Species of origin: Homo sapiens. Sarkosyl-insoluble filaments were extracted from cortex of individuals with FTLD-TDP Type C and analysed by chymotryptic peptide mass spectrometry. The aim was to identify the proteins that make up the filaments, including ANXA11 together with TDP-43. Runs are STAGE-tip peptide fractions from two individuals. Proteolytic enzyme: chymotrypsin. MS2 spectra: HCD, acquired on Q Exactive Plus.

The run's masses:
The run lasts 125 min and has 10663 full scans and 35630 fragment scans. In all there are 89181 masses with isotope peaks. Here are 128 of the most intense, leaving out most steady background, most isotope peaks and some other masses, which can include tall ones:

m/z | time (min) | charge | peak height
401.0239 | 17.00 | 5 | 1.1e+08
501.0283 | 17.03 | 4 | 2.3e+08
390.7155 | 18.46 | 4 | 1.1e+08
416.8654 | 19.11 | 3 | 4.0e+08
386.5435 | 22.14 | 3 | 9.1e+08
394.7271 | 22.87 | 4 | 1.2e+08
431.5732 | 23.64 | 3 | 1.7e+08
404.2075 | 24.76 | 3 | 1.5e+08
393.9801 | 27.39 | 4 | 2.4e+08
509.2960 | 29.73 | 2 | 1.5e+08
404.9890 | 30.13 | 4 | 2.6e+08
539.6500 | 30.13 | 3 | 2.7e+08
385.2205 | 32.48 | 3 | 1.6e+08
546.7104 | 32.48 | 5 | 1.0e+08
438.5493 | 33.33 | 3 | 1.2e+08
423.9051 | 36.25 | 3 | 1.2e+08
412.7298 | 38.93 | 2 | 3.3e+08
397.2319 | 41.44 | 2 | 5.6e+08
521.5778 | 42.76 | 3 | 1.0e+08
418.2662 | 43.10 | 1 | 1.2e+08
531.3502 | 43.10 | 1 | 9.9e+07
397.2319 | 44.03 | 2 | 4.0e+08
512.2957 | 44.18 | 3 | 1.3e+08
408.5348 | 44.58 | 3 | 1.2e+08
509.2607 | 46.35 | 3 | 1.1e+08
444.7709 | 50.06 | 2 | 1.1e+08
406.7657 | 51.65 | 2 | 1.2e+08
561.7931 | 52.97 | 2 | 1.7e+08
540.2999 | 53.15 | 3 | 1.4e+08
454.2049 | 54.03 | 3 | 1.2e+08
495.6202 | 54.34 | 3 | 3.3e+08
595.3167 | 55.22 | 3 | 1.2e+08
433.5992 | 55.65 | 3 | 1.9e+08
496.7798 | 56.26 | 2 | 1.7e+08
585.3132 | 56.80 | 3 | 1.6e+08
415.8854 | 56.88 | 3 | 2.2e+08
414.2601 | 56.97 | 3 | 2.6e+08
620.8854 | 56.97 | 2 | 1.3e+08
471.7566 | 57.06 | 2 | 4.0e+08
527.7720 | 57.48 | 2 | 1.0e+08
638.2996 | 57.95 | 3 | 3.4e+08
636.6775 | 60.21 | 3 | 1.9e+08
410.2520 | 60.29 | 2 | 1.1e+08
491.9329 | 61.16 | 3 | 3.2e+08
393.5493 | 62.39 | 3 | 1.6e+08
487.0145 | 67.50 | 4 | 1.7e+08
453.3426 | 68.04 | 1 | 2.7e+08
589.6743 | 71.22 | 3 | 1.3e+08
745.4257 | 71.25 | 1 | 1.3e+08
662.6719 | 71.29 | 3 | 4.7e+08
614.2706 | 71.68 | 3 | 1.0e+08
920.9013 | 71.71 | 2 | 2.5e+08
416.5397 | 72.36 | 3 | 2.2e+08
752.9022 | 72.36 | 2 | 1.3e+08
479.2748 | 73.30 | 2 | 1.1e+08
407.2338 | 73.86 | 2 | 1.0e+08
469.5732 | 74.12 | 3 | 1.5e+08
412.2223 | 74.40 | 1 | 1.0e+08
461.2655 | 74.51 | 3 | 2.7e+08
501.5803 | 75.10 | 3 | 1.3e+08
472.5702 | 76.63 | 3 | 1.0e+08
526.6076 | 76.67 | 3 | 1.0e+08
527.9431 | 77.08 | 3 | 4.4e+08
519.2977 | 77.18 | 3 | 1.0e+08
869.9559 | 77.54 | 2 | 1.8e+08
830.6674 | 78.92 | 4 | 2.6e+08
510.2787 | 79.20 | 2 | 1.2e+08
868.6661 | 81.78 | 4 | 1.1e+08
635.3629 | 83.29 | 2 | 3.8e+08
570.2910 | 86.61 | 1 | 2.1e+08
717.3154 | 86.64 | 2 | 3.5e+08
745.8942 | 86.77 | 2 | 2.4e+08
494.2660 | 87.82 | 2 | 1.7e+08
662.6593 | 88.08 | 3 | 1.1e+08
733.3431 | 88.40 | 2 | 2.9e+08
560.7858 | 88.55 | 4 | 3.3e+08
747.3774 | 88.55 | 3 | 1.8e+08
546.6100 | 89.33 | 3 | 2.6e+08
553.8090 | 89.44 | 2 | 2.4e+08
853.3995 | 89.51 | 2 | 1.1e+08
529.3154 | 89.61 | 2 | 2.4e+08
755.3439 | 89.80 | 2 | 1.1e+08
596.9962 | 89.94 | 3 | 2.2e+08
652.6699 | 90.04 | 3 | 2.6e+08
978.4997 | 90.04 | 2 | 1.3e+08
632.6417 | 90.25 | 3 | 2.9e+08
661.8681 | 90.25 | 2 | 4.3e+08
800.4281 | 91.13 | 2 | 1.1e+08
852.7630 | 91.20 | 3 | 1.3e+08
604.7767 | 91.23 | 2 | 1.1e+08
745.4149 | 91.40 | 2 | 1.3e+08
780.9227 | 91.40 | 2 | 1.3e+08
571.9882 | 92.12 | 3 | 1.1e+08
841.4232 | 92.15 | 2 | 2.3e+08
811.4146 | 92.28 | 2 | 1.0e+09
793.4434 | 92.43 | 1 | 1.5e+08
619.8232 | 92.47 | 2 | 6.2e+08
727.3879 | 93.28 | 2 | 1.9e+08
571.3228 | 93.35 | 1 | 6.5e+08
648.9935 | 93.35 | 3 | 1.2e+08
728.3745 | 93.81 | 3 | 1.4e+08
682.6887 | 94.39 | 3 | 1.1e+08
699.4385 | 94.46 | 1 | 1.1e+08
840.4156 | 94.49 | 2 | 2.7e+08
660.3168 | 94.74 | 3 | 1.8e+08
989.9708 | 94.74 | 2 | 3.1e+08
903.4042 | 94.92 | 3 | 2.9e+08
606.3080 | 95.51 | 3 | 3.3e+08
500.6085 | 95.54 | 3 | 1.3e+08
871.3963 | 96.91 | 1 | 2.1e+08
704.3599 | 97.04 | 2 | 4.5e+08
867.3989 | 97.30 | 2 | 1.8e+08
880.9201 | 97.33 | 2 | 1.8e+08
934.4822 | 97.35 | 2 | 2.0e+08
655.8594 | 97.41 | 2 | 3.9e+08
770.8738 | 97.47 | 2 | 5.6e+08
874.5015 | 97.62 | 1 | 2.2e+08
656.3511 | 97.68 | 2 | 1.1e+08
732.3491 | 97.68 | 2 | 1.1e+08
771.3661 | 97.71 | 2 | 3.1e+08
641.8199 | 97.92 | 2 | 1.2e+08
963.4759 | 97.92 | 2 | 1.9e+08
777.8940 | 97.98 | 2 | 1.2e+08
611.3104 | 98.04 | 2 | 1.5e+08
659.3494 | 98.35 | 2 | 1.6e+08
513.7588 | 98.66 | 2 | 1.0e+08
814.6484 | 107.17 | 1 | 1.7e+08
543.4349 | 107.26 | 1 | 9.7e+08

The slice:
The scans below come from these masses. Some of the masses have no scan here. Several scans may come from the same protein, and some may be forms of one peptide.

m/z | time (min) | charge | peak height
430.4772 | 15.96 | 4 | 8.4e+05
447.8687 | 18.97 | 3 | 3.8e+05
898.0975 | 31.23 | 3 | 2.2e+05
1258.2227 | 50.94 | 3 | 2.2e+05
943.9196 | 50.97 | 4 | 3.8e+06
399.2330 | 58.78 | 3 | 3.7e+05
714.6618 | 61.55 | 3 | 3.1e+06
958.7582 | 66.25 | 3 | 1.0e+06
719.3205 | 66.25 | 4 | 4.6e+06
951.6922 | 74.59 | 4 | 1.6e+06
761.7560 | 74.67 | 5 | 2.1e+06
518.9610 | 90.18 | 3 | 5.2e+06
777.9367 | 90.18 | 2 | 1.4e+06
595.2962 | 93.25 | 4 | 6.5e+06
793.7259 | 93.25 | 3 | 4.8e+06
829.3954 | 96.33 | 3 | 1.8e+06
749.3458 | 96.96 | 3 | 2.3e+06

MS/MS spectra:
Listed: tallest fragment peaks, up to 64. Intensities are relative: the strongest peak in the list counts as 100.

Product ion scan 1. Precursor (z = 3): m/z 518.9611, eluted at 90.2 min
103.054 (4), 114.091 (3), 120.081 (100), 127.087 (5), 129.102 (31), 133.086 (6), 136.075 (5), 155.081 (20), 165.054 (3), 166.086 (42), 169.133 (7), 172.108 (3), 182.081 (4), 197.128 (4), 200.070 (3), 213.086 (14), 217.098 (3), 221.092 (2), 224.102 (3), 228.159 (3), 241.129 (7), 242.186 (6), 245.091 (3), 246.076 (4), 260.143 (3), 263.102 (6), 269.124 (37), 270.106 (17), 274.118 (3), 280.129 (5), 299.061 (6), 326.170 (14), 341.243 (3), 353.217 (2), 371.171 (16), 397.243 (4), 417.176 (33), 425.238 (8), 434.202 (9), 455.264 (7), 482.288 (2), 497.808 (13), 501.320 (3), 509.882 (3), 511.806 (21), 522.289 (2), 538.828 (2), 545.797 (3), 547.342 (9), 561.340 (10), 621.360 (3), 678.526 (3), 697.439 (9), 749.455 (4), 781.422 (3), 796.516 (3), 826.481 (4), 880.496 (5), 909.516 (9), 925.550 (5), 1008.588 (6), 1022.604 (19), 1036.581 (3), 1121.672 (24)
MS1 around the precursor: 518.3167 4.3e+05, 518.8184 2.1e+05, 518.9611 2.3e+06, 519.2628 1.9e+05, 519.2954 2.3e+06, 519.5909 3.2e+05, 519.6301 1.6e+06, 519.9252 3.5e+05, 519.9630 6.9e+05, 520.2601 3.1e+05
Sequences that fit: {"IKMKPVPDLVPGNF": "99%"}
Identified fragments: 120.081 -> immonium F | 127.087 -> int PG-CO | 155.081 -> int PG | 166.086 -> y1 | 169.133 -> int PV-CO | 197.128 -> int PV | 213.086 -> int PD | 242.186 -> b2 | 260.143 -> int KM | 263.102 -> y2-NH3 | 269.124 -> int PGN | 280.129 -> y2 | 326.170 -> int PDL | 417.176 -> y4-NH3 | 425.238 -> int VPDL | 434.202 -> y4 | 455.264 -> b8++ | 501.320 -> b4 | 511.806 -> b9++ | 522.289 -> int PVPDL | 561.340 -> b10++ | 621.360 -> int PVPDLV | 697.439 -> b6 | 909.516 -> b8 | 1022.604 -> b9 | 1121.672 -> b10

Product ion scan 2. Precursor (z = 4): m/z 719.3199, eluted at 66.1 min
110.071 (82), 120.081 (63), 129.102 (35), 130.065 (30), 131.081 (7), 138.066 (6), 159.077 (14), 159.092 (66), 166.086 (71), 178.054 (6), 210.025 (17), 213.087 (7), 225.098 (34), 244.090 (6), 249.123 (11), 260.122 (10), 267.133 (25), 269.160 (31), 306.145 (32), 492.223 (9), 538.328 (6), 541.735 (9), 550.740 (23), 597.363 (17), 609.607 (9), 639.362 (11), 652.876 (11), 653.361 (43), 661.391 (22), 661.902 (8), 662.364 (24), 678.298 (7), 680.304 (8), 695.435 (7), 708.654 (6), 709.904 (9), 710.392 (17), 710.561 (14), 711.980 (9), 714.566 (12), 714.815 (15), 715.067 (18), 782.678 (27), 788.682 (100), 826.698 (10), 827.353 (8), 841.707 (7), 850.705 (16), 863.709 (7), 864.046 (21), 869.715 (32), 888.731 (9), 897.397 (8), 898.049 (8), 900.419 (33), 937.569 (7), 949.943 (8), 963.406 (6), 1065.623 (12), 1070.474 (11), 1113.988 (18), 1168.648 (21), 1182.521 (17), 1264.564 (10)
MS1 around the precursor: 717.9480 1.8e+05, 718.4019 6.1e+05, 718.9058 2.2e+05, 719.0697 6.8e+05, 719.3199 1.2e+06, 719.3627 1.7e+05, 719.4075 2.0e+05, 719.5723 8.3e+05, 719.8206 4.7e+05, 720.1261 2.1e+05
Sequences that fit: {"HSESGSFRPDSPGSGNARPNNPDWGTF picked at isotope +1": "85%"}
Identified fragments: 110.071 -> immonium H | 120.081 -> immonium F | 131.081 -> int GT-CO | 159.077 -> int GT | 159.092 -> immonium W | 166.086 -> y1 | 213.087 -> int PD | 225.098 -> b2 | 249.123 -> y2-H2O | 267.133 -> y2 | 306.145 -> y3-H2O | 492.223 -> y4-H2O | 541.735 -> b10-H2O++ | 550.740 -> b10++ | 609.607 -> b18+++ | 714.566 -> parent-H2O++++ | 714.815 -> b14++ | 788.682 -> b23+++ | 827.353 -> b17-NH3++ | 850.705 -> b24+++ | 869.715 -> b25+++ | 1182.521 -> b23++

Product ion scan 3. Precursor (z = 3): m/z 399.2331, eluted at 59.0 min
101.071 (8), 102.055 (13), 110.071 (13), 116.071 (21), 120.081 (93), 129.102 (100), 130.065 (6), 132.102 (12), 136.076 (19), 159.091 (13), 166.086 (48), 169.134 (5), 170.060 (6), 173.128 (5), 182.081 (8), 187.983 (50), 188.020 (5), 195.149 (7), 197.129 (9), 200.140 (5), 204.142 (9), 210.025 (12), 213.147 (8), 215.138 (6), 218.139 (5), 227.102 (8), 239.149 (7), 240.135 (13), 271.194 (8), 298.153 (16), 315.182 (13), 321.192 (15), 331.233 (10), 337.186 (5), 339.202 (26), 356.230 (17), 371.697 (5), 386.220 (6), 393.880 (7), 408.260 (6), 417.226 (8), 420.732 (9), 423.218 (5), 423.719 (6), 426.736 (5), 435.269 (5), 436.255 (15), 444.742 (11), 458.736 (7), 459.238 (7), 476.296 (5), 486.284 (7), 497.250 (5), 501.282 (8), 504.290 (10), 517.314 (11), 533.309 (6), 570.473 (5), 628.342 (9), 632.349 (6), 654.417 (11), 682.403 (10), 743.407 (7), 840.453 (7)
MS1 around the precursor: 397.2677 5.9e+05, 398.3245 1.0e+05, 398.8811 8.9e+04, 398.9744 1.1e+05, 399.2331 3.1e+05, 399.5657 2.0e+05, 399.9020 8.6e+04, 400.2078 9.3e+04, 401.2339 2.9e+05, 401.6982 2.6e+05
Sequences that fit: {"QKVPPEWKAL": "99%"}
Identified fragments: 101.071 -> a1 | 102.055 -> immonium E | 120.081 -> b2-H2O++ | 132.102 -> y1 | 159.091 -> immonium W | 218.139 -> b4-H2O++ | 239.149 -> b2-H2O | 240.135 -> b2-NH3 | 331.233 -> y3 | 339.202 -> b3-NH3 | 356.230 -> b3 | 386.220 -> int WKA | 420.732 -> y7++ | 435.269 -> b4-H2O | 436.255 -> b4-NH3 | 517.314 -> y4 | 533.309 -> b5-NH3 | 628.342 -> y5-H2O | 743.407 -> y6 | 840.453 -> y7

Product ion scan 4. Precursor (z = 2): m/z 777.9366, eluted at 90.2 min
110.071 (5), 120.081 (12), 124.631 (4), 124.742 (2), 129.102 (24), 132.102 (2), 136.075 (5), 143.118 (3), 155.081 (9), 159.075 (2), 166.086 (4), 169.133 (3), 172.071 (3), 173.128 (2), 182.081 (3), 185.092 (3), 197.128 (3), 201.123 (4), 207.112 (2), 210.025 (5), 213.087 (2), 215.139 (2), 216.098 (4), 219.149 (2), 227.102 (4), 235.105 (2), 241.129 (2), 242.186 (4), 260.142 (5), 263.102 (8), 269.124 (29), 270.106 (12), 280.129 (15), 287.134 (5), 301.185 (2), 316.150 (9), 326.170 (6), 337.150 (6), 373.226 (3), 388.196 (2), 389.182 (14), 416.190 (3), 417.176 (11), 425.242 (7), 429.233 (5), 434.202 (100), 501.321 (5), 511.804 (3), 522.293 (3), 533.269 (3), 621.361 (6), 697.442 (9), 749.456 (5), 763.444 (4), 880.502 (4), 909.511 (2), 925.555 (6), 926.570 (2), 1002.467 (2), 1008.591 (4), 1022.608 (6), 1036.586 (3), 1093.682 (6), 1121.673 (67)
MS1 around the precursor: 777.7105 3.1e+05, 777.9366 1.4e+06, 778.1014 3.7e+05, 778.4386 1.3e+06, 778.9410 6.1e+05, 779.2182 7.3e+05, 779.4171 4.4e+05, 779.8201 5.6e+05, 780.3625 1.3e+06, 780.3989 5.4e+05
The same neutral mass as scan 1, in a different charge state and at about the same time. The peaks in common include scan 1's b4, b6, b9, b9++, b10, y1, y2 and y4.
Sequences that fit: {"IKMKPVPDLVPGNF": "98%"}
Identified fragments: 120.081 -> immonium F | 155.081 -> int PG | 166.086 -> y1 | 169.133 -> int PV-CO | 172.071 -> int GN | 185.092 -> int PD-CO | 197.128 -> int PV | 213.087 -> int PD | 242.186 -> b2 | 260.142 -> int KM | 263.102 -> y2-NH3 | 269.124 -> int PGN | 280.129 -> y2 | 326.170 -> int PDL | 337.150 -> y3 | 373.226 -> b3 | 416.190 -> y4-H2O | 417.176 -> y4-NH3 | 425.242 -> int VPDL | 434.202 -> y4 | 501.321 -> b4 | 511.804 -> b9++ | 522.293 -> int PVPDL | 533.269 -> y5 | 621.361 -> int PVPDLV | 697.442 -> b6 | 1022.608 -> b9 | 1093.682 -> a10 | 1121.673 -> b10

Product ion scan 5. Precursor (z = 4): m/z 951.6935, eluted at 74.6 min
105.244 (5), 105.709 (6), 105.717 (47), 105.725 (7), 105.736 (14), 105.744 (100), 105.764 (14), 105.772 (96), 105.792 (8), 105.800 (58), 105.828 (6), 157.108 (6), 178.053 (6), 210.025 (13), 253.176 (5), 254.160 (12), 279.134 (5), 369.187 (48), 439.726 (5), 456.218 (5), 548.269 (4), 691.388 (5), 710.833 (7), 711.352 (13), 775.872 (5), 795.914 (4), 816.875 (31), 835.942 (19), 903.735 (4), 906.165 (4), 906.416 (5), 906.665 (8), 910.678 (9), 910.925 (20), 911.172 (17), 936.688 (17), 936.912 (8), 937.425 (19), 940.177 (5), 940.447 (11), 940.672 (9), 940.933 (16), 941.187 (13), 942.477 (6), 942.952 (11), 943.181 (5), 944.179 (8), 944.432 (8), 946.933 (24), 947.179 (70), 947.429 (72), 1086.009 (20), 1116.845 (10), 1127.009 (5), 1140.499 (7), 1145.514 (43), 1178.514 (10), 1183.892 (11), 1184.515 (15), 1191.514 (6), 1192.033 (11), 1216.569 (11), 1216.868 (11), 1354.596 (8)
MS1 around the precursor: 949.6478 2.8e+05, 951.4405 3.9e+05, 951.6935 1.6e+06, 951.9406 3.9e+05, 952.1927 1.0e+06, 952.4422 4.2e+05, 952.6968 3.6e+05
Sequences that fit: {"RPDSPGSGNARPNNPDWGTFEEVSGNVSPGTRREY picked at isotope +1": "90%"}
Identified fragments: 254.160 -> b2 | 369.187 -> b3 | 439.726 -> y7++ | 456.218 -> b4 | 548.269 -> b11++ | 710.833 -> b14++ | 711.352 -> y13++ | 775.872 -> y14++ | 816.875 -> b16++ | 946.933 -> parent-H2O++++ | 947.179 -> parent-NH3++++ | 947.429 -> parent-NH3++++ isotope | 1086.009 -> y19++ | 1127.009 -> b21++ | 1145.514 -> y32+++ | 1183.892 -> y33+++ | 1191.514 -> b22++ | 1192.033 -> y21++ | 1354.596 -> y24++

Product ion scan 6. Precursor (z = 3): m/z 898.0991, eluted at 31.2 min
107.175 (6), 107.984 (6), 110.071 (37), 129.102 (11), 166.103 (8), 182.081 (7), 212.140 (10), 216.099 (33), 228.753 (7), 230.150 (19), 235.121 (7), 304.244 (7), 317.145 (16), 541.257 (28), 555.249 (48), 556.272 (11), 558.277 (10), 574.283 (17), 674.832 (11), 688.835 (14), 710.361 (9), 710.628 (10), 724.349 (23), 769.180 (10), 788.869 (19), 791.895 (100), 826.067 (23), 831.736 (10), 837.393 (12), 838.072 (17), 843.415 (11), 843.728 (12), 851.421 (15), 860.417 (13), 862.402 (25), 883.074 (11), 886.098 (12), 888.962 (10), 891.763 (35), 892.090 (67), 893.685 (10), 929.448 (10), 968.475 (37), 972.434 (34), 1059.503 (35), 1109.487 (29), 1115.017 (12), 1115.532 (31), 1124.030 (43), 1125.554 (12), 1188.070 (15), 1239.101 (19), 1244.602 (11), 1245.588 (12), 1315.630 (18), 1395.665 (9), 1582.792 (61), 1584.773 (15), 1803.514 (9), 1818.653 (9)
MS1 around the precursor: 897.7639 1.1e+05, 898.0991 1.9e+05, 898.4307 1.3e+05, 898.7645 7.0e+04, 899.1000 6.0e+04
Sequences that fit: {"TNTKESSSHHPGIAEFPSRGKSSSY picked at isotope +1": "90%"}
Identified fragments: 110.071 -> immonium H | 182.081 -> y1 | 212.140 -> int TK-H2O | 216.099 -> b2 | 230.150 -> int TK | 317.145 -> b3 | 555.249 -> b10++ | 556.272 -> b5-H2O | 558.277 -> y10++ | 574.283 -> b5 | 688.835 -> b13++ | 724.349 -> b14++ | 788.869 -> b15++ | 791.895 -> y15++ | 826.067 -> y23+++ | 851.421 -> y16-H2O++ | 860.417 -> y16++ | 862.402 -> b16++ | 891.763 -> parent-H2O+++ | 892.090 -> parent-NH3+++ | 968.475 -> y9 | 972.434 -> b9 | 1059.503 -> y20++ | 1109.487 -> b10 | 1115.017 -> y21-H2O++ | 1115.532 -> y10 | 1124.030 -> y21++ | 1188.070 -> y22++ | 1244.602 -> y11 | 1315.630 -> y12 | 1582.792 -> y15

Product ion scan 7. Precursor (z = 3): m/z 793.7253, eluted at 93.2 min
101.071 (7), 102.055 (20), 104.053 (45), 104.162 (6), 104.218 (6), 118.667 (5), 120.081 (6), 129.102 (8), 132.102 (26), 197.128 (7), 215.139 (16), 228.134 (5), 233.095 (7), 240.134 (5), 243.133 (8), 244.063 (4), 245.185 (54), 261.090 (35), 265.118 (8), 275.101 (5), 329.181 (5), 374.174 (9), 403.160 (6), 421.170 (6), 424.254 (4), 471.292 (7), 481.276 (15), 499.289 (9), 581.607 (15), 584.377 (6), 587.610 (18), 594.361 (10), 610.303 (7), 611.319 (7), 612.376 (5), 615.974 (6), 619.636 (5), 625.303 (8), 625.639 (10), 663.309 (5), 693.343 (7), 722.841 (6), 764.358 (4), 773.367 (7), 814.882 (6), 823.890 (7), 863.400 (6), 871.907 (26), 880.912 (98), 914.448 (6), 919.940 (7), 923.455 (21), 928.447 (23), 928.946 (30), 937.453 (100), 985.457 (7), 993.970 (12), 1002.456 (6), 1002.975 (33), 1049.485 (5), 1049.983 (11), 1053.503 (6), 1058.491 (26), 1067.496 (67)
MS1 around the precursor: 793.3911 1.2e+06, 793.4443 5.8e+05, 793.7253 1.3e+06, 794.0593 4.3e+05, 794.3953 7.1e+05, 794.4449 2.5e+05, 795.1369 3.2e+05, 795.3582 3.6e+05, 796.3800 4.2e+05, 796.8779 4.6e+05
Sequences that fit: {"EYQKNNKDSHSLTTNIMEIL picked at isotope +1": "99%"}
Identified fragments: 101.071 -> immonium Q | 102.055 -> a1 | 104.053 -> immonium M | 132.102 -> y1 | 197.128 -> int LT-H2O | 215.139 -> int LT | 228.134 -> int NI | 233.095 -> int ME-CO | 243.133 -> int EI | 245.185 -> y2 | 261.090 -> int ME | 265.118 -> a2 | 275.101 -> b2-H2O | 329.181 -> int TNI | 374.174 -> int IME | 403.160 -> b3-H2O | 421.170 -> b3 | 663.309 -> b5 | 722.841 -> b12++ | 764.358 -> b13-H2O++ | 773.367 -> b13++ | 814.882 -> b14-H2O++ | 823.890 -> b14++ | 871.907 -> b15-H2O++ | 880.912 -> b15++ | 928.447 -> b16-H2O++ | 928.946 -> b16-NH3++ | 937.453 -> b16++ | 993.970 -> b17-H2O++ | 1002.456 -> b8-H2O | 1002.975 -> b17++ | 1058.491 -> b18-H2O++ | 1067.496 -> b18++

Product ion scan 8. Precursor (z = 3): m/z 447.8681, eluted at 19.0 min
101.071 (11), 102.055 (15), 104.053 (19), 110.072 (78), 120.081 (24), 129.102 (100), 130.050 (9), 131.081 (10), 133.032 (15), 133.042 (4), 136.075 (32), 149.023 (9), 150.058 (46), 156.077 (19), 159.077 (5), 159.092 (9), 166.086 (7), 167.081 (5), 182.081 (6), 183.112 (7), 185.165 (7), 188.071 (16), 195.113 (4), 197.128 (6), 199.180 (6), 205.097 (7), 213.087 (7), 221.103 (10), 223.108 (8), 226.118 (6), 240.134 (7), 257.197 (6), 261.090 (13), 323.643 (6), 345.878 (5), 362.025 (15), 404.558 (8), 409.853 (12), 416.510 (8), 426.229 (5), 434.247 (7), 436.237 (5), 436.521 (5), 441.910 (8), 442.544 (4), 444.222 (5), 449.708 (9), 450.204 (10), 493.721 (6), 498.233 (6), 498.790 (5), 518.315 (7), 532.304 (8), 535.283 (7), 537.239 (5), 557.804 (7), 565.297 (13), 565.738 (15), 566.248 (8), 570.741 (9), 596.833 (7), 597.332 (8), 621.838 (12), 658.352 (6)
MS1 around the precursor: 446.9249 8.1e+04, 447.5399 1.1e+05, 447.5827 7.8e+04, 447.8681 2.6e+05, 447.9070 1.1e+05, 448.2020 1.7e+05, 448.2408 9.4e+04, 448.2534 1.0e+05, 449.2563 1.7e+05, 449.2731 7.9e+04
Sequences that fit: {"NPGSSERGSAGHW": "90%"}
Identified fragments: 102.055 -> immonium E | 110.072 -> immonium H | 159.092 -> immonium W | 205.097 -> y1 | 409.853 -> y12+++ | 450.204 -> y8++ | 493.721 -> y9++ | 537.239 -> y10++

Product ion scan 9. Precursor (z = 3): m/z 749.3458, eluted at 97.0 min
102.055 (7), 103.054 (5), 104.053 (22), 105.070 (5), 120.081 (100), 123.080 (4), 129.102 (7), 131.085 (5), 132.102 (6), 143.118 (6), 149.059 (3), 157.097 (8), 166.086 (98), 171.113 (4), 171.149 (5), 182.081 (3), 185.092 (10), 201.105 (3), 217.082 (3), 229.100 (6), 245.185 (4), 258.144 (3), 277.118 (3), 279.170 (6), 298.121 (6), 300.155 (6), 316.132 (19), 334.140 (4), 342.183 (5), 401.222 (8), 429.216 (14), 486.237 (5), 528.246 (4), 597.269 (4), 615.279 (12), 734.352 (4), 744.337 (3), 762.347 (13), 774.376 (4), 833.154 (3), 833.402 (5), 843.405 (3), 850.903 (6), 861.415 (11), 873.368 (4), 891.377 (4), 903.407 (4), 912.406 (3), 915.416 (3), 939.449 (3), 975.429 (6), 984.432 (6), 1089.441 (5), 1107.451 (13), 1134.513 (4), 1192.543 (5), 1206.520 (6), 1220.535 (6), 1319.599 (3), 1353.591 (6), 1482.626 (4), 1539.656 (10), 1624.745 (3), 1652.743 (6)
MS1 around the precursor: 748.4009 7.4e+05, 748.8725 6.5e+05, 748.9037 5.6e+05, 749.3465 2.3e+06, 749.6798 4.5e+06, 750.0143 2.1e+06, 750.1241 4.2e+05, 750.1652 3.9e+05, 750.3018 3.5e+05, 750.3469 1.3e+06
Sequences that fit: {"SPMLGEFVSETESRGSESGIF": "99%"}
Identified fragments: 102.055 -> immonium E | 104.053 -> immonium M | 120.081 -> immonium F | 143.118 -> int LG-CO | 157.097 -> a2 | 166.086 -> y1 | 171.113 -> int LG | 185.092 -> b2 | 201.105 -> int PM-CO | 217.082 -> int SE | 229.100 -> int PM | 258.144 -> int SGI | 277.118 -> int EF | 279.170 -> y2 | 298.121 -> b3-H2O | 300.155 -> int LGE | 316.132 -> b3 | 334.140 -> int GEF | 342.183 -> int PML | 401.222 -> a4 | 429.216 -> b4 | 486.237 -> b5 | 528.246 -> int PMLGE | 597.269 -> b6-H2O | 615.279 -> b6 | 734.352 -> a7 | 744.337 -> b7-H2O | 762.347 -> b7 | 843.405 -> b8-H2O | 861.415 -> b8 | 903.407 -> b17-H2O++ | 912.406 -> b17++ | 939.449 -> y9 | 975.429 -> b19-H2O++ | 984.432 -> b19++

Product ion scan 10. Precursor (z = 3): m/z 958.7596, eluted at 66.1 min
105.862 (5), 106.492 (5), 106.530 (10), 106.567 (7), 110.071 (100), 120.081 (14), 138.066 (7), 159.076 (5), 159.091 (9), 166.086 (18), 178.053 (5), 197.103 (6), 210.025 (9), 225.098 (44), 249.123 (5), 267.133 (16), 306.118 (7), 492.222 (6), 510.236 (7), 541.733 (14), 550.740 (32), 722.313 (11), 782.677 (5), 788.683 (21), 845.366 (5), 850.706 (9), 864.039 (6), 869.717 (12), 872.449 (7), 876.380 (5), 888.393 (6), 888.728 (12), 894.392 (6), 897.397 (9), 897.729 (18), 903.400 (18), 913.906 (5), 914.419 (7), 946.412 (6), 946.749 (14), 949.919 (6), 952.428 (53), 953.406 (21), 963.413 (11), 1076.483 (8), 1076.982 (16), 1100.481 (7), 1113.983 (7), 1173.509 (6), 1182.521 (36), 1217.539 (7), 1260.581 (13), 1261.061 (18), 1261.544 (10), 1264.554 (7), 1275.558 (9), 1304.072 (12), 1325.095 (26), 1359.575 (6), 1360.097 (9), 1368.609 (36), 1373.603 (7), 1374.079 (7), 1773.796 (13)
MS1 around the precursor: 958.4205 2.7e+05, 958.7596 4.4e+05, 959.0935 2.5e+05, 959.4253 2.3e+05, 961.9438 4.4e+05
Sequences that fit: {"HSESGSFRPDSPGSGNARPNNPDWGTF picked at isotope +1": "90%"}
Identified fragments: 110.071 -> immonium H | 120.081 -> immonium F | 159.076 -> int GT | 159.091 -> immonium W | 166.086 -> y1 | 197.103 -> a2 | 225.098 -> b2 | 249.123 -> y2-H2O | 267.133 -> y2 | 492.222 -> y4-H2O | 510.236 -> y4 | 541.733 -> b10-H2O++ | 550.740 -> b10++ | 722.313 -> y6 | 888.393 -> b8 | 913.906 -> b18++ | 952.428 -> parent-H2O+++ | 1076.483 -> b21++ | 1076.982 -> b21++ isotope | 1100.481 -> b10 | 1173.509 -> b23-H2O++ | 1182.521 -> b23++ | 1260.581 -> y24++ | 1275.558 -> b24++ | 1304.072 -> b25++ | 1325.095 -> y25++ | 1360.097 -> y26-NH3++ | 1368.609 -> y26++ | 1773.796 -> y17

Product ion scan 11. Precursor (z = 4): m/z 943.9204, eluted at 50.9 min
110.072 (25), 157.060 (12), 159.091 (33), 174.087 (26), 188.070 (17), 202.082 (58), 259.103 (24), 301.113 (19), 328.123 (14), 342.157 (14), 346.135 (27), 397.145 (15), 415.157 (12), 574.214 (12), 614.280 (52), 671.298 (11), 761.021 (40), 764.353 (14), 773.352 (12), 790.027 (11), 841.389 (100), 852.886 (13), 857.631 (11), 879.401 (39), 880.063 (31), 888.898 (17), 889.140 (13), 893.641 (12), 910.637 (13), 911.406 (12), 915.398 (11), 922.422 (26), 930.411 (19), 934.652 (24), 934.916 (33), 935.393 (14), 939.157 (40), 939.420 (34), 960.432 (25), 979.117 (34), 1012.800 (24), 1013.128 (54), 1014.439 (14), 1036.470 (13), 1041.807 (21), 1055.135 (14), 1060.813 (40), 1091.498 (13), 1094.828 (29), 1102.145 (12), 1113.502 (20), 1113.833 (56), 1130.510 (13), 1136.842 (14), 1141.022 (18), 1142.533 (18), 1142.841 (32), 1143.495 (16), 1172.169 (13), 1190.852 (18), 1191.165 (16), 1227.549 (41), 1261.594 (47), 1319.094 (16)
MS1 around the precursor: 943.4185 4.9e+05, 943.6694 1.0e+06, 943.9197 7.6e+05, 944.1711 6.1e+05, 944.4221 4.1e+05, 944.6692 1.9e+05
Sequences that fit: {"NSGSSGTGSTGNQNPGSPRPGSTGTWNPGSSERGSAGHW picked at isotope +2": "80%", "NSGSSGTGSTGNQN(deam)PGSPRPGSTGTWNPGSSERGSAGHW picked at isotope +1": "15%"}
A deamidated peptide is hard to tell from a heavier isotope of the unmodified one.
Identified fragments for the leading candidate: 110.072 -> immonium H | 159.091 -> immonium W | 174.087 -> a2 | 202.082 -> b2 | 259.103 -> b3 | 328.123 -> b4-H2O | 342.157 -> y2 | 346.135 -> b4 | 415.157 -> b5-H2O | 574.214 -> b7-NH3 | 614.280 -> y6 | 671.298 -> y13++ | 761.021 -> y22+++ | 764.353 -> y14++ | 790.027 -> y23+++ | 841.389 -> y25+++ | 879.401 -> y26+++ | 939.157 -> parent-NH3++++ | 979.117 -> y29+++ | 1012.800 -> y30+++ | 1013.128 -> y30+++ isotope | 1014.439 -> y20++ | 1041.807 -> y31+++ | 1060.813 -> y32+++ | 1113.502 -> y34+++ | 1113.833 -> y34+++ isotope | 1130.510 -> y11 | 1141.022 -> y22++ | 1142.533 -> y35+++ | 1227.549 -> y12 | 1261.594 -> y25++

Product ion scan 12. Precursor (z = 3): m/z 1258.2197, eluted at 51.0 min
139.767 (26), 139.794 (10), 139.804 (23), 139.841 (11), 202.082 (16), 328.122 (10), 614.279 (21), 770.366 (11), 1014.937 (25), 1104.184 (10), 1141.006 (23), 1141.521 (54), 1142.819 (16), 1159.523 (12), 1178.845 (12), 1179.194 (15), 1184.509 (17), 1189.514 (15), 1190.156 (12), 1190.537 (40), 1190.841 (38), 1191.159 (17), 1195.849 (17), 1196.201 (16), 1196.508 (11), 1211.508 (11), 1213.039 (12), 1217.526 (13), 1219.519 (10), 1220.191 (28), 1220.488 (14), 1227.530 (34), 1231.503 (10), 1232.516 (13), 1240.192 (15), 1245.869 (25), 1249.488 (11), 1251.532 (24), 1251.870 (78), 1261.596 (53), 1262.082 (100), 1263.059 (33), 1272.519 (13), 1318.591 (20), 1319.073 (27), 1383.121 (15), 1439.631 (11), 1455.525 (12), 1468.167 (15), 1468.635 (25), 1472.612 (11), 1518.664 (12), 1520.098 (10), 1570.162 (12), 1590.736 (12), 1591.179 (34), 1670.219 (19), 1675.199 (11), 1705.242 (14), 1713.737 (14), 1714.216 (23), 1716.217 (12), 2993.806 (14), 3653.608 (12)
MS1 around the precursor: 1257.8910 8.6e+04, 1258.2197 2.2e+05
Sequences that fit: {"NSGSSGTGSTGNQNPGSPRPGSTGTWN(deam)PGSSERGSAGHW picked at isotope +1": "90%"}
Identified fragments: 202.082 -> b2 | 328.122 -> b4-H2O | 614.279 -> y6 | 770.366 -> y7 | 1014.937 -> y20++ | 1141.521 -> y22++ | 1190.841 -> y37+++ | 1227.530 -> y12 | 1231.503 -> b14-H2O | 1232.516 -> b14-H2O isotope | 1249.488 -> b14 | 1251.870 -> parent-H2O+++ | 1262.082 -> y25++ | 1319.073 -> y26++ | 1383.121 -> y27++ | 1468.635 -> y29++ | 1472.612 -> b17-H2O | 1591.179 -> y32++ | 1670.219 -> y34++ | 1705.242 -> y35-NH3++ | 1713.737 -> y35++

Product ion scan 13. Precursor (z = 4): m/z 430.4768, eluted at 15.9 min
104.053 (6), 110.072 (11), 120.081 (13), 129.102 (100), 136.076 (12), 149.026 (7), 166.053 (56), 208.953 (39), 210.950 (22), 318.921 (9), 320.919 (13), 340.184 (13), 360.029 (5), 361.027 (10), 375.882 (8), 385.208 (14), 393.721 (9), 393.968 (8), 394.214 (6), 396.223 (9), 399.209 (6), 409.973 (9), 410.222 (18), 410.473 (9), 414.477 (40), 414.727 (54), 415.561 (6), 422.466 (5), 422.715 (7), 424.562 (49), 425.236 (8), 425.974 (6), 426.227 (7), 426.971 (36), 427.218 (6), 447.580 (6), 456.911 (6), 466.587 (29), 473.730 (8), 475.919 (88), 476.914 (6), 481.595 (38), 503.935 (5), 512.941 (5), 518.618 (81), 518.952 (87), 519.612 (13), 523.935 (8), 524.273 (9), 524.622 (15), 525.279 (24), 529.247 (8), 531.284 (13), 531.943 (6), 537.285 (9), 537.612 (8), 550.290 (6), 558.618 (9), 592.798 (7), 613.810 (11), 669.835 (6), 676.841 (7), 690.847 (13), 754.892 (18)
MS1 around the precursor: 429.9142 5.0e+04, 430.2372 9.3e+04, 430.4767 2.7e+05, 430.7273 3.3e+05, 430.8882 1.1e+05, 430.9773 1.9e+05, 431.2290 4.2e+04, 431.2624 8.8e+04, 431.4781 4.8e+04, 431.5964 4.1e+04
Sequences that fit: unknown

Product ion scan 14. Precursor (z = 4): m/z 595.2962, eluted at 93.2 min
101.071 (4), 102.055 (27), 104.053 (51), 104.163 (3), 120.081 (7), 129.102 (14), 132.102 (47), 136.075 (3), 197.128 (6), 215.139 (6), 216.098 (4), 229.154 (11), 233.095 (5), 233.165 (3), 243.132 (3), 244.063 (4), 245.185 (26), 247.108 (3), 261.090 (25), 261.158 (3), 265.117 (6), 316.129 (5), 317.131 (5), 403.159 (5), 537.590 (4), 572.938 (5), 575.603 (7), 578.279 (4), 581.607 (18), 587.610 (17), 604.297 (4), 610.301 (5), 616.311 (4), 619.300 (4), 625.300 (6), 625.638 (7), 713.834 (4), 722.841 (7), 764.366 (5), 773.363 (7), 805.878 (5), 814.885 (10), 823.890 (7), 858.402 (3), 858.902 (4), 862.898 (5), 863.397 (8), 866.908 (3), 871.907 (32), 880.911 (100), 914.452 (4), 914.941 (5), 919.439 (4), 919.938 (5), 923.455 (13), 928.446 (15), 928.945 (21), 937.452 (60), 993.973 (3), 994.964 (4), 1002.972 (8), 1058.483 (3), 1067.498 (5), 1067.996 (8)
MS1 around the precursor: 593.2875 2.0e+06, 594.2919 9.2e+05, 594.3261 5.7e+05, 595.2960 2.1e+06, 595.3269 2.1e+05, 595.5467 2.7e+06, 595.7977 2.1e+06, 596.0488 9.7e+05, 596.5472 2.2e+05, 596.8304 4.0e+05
Sequences that fit: {"EYQKNNKDSHSLTTNIMEIL": "90%"}
Identified fragments: 101.071 -> immonium Q | 102.055 -> a1 | 104.053 -> immonium M | 132.102 -> y1 | 136.075 -> immonium Y | 197.128 -> int LT-H2O | 215.139 -> int LT | 216.098 -> int TN | 233.095 -> int ME-CO | 243.132 -> int EI | 245.185 -> y2 | 261.090 -> int ME | 265.117 -> a2 | 403.159 -> b3-H2O | 587.610 -> b15+++ | 625.300 -> b16+++ | 625.638 -> b16+++ isotope | 713.834 -> b12-H2O++ | 722.841 -> b12++ | 764.366 -> b13-H2O++ | 773.363 -> b13++ | 814.885 -> b14-H2O++ | 823.890 -> b14++ | 871.907 -> b15-H2O++ | 880.911 -> b15++ | 928.446 -> b16-H2O++ | 928.945 -> b16-NH3++ | 937.452 -> b16++ | 993.973 -> b17-H2O++ | 1002.972 -> b17++ | 1058.483 -> b18-H2O++ | 1067.498 -> b18++ | 1067.996 -> b18++ isotope

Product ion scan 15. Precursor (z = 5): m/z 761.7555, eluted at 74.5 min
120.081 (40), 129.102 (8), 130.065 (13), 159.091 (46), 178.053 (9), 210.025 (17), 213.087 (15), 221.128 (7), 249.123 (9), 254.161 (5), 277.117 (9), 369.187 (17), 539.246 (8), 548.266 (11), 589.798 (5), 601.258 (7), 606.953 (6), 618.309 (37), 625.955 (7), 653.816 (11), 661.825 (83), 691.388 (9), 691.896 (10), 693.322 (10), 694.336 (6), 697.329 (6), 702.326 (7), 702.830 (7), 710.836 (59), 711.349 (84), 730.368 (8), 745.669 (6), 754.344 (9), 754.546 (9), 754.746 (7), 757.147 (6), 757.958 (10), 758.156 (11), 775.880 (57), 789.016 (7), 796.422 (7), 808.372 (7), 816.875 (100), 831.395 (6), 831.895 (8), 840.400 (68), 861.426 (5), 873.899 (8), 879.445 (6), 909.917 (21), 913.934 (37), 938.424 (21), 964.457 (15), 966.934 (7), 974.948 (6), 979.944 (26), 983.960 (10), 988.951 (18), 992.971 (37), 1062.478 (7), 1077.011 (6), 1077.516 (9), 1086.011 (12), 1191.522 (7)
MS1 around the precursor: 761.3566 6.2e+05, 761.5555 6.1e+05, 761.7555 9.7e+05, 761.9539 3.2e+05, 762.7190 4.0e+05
Sequences that fit: {"RPDSPGSGNARPNNPDWGTFEEVSGNVSPGTRREY picked at isotope +2": "99%"}
Identified fragments: 120.081 -> immonium F | 159.091 -> immonium W | 213.087 -> int PD | 221.128 -> int TF-CO | 249.123 -> int TF | 254.161 -> b2 | 277.117 -> int FE | 369.187 -> b3 | 548.266 -> b11++ | 589.798 -> y10++ | 606.953 -> b17+++ | 618.309 -> y11++ | 625.955 -> b18+++ | 653.816 -> b13++ | 661.825 -> y12++ | 697.329 -> b7 | 702.326 -> b14-NH3++ | 702.830 -> b14-NH3++ isotope | 710.836 -> b14++ | 754.344 -> b8 | 757.958 -> parent-NH3^5 | 758.156 -> parent-NH3^5 isotope | 775.880 -> y14++ | 816.875 -> b16++ | 831.395 -> y15-H2O++ | 831.895 -> y15-NH3++ | 840.400 -> y15++ | 861.426 -> y7-NH3 | 909.917 -> b17++ | 913.934 -> y16++ | 938.424 -> b18++ | 964.457 -> y17++ | 979.944 -> b19-H2O++ | 983.960 -> y18-H2O++ | 988.951 -> b19++ | 992.971 -> y18++ | 1062.478 -> b20++ | 1077.011 -> y19-H2O++ | 1077.516 -> b11-H2O | 1086.011 -> y19++ | 1191.522 -> b22++

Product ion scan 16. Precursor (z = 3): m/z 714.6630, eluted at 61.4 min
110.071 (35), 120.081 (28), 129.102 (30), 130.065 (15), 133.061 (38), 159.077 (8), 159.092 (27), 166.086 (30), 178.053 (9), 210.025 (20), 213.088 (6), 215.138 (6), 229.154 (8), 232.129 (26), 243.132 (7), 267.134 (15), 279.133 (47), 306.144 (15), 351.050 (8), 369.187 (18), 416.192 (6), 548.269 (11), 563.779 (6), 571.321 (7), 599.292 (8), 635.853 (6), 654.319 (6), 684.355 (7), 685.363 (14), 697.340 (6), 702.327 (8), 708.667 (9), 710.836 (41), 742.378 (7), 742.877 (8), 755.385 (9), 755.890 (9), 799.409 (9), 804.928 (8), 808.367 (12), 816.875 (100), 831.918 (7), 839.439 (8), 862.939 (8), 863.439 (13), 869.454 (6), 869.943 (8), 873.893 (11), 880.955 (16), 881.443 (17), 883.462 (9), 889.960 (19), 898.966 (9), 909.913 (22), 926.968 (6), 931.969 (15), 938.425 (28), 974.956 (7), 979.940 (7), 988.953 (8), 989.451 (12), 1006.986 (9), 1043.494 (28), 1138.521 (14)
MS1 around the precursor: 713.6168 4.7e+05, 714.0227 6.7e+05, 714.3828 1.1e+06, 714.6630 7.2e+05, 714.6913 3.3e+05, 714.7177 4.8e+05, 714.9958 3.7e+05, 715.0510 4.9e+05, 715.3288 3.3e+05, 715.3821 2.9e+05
Sequences that fit: {"RPDSPGSGNARPNNPDWGTF": "90%"}
Identified fragments: 120.081 -> immonium F | 159.092 -> immonium W | 166.086 -> y1 | 267.134 -> y2 | 306.144 -> y3-H2O | 369.187 -> b3 | 548.269 -> b11++ | 702.327 -> b14-NH3++ | 710.836 -> b14++ | 808.367 -> b16-NH3++ | 816.875 -> b16++ | 909.913 -> b17++ | 938.425 -> b18++ | 979.940 -> b19-H2O++ | 988.953 -> b19++ | 989.451 -> b19++ isotope

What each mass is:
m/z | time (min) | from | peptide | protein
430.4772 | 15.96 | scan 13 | not assigned | -
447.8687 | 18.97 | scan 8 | NPGSSERGSAGHW | FGA
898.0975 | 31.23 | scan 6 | TNTKESSSHHPGIAEFPSRGKSSSY picked at isotope +1 | FGA
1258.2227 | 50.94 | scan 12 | NSGSSGTGSTGNQNPGSPRPGSTGTWN(deam)PGSSERGSAGHW picked at isotope +1 | FGA
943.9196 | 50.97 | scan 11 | NSGSSGTGSTGNQNPGSPRPGSTGTWNPGSSERGSAGHW picked at isotope +2 (uncertain) | FGA
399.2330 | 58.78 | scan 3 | QKVPPEWKAL | FGA
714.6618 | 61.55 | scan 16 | RPDSPGSGNARPNNPDWGTF | FGA
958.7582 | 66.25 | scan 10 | HSESGSFRPDSPGSGNARPNNPDWGTF picked at isotope +1 | FGA
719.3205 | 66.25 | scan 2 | HSESGSFRPDSPGSGNARPNNPDWGTF picked at isotope +1 | FGA
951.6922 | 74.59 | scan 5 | RPDSPGSGNARPNNPDWGTFEEVSGNVSPGTRREY picked at isotope +1 | FGA
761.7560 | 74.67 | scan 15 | RPDSPGSGNARPNNPDWGTFEEVSGNVSPGTRREY picked at isotope +2 | FGA
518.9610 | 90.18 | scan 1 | IKMKPVPDLVPGNF | FGA
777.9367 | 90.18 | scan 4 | IKMKPVPDLVPGNF | FGA
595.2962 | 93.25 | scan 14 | EYQKNNKDSHSLTTNIMEIL | FGA
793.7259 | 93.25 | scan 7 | EYQKNNKDSHSLTTNIMEIL picked at isotope +1 | FGA
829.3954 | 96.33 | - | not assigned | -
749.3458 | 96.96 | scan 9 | SPMLGEFVSETESRGSESGIF | FGA

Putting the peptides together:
- Scans 1, 2, 3, 4, 5, 6, 7, 8, 9, 10, 11, 12, 14, 15 and 16: 10 peptides of Fibrinogen alpha chain (FGA, P02671). These scans cover residues 94-113, 224-237, 242-251, 335-373, 387-428 and 534-579 of its 866 residues.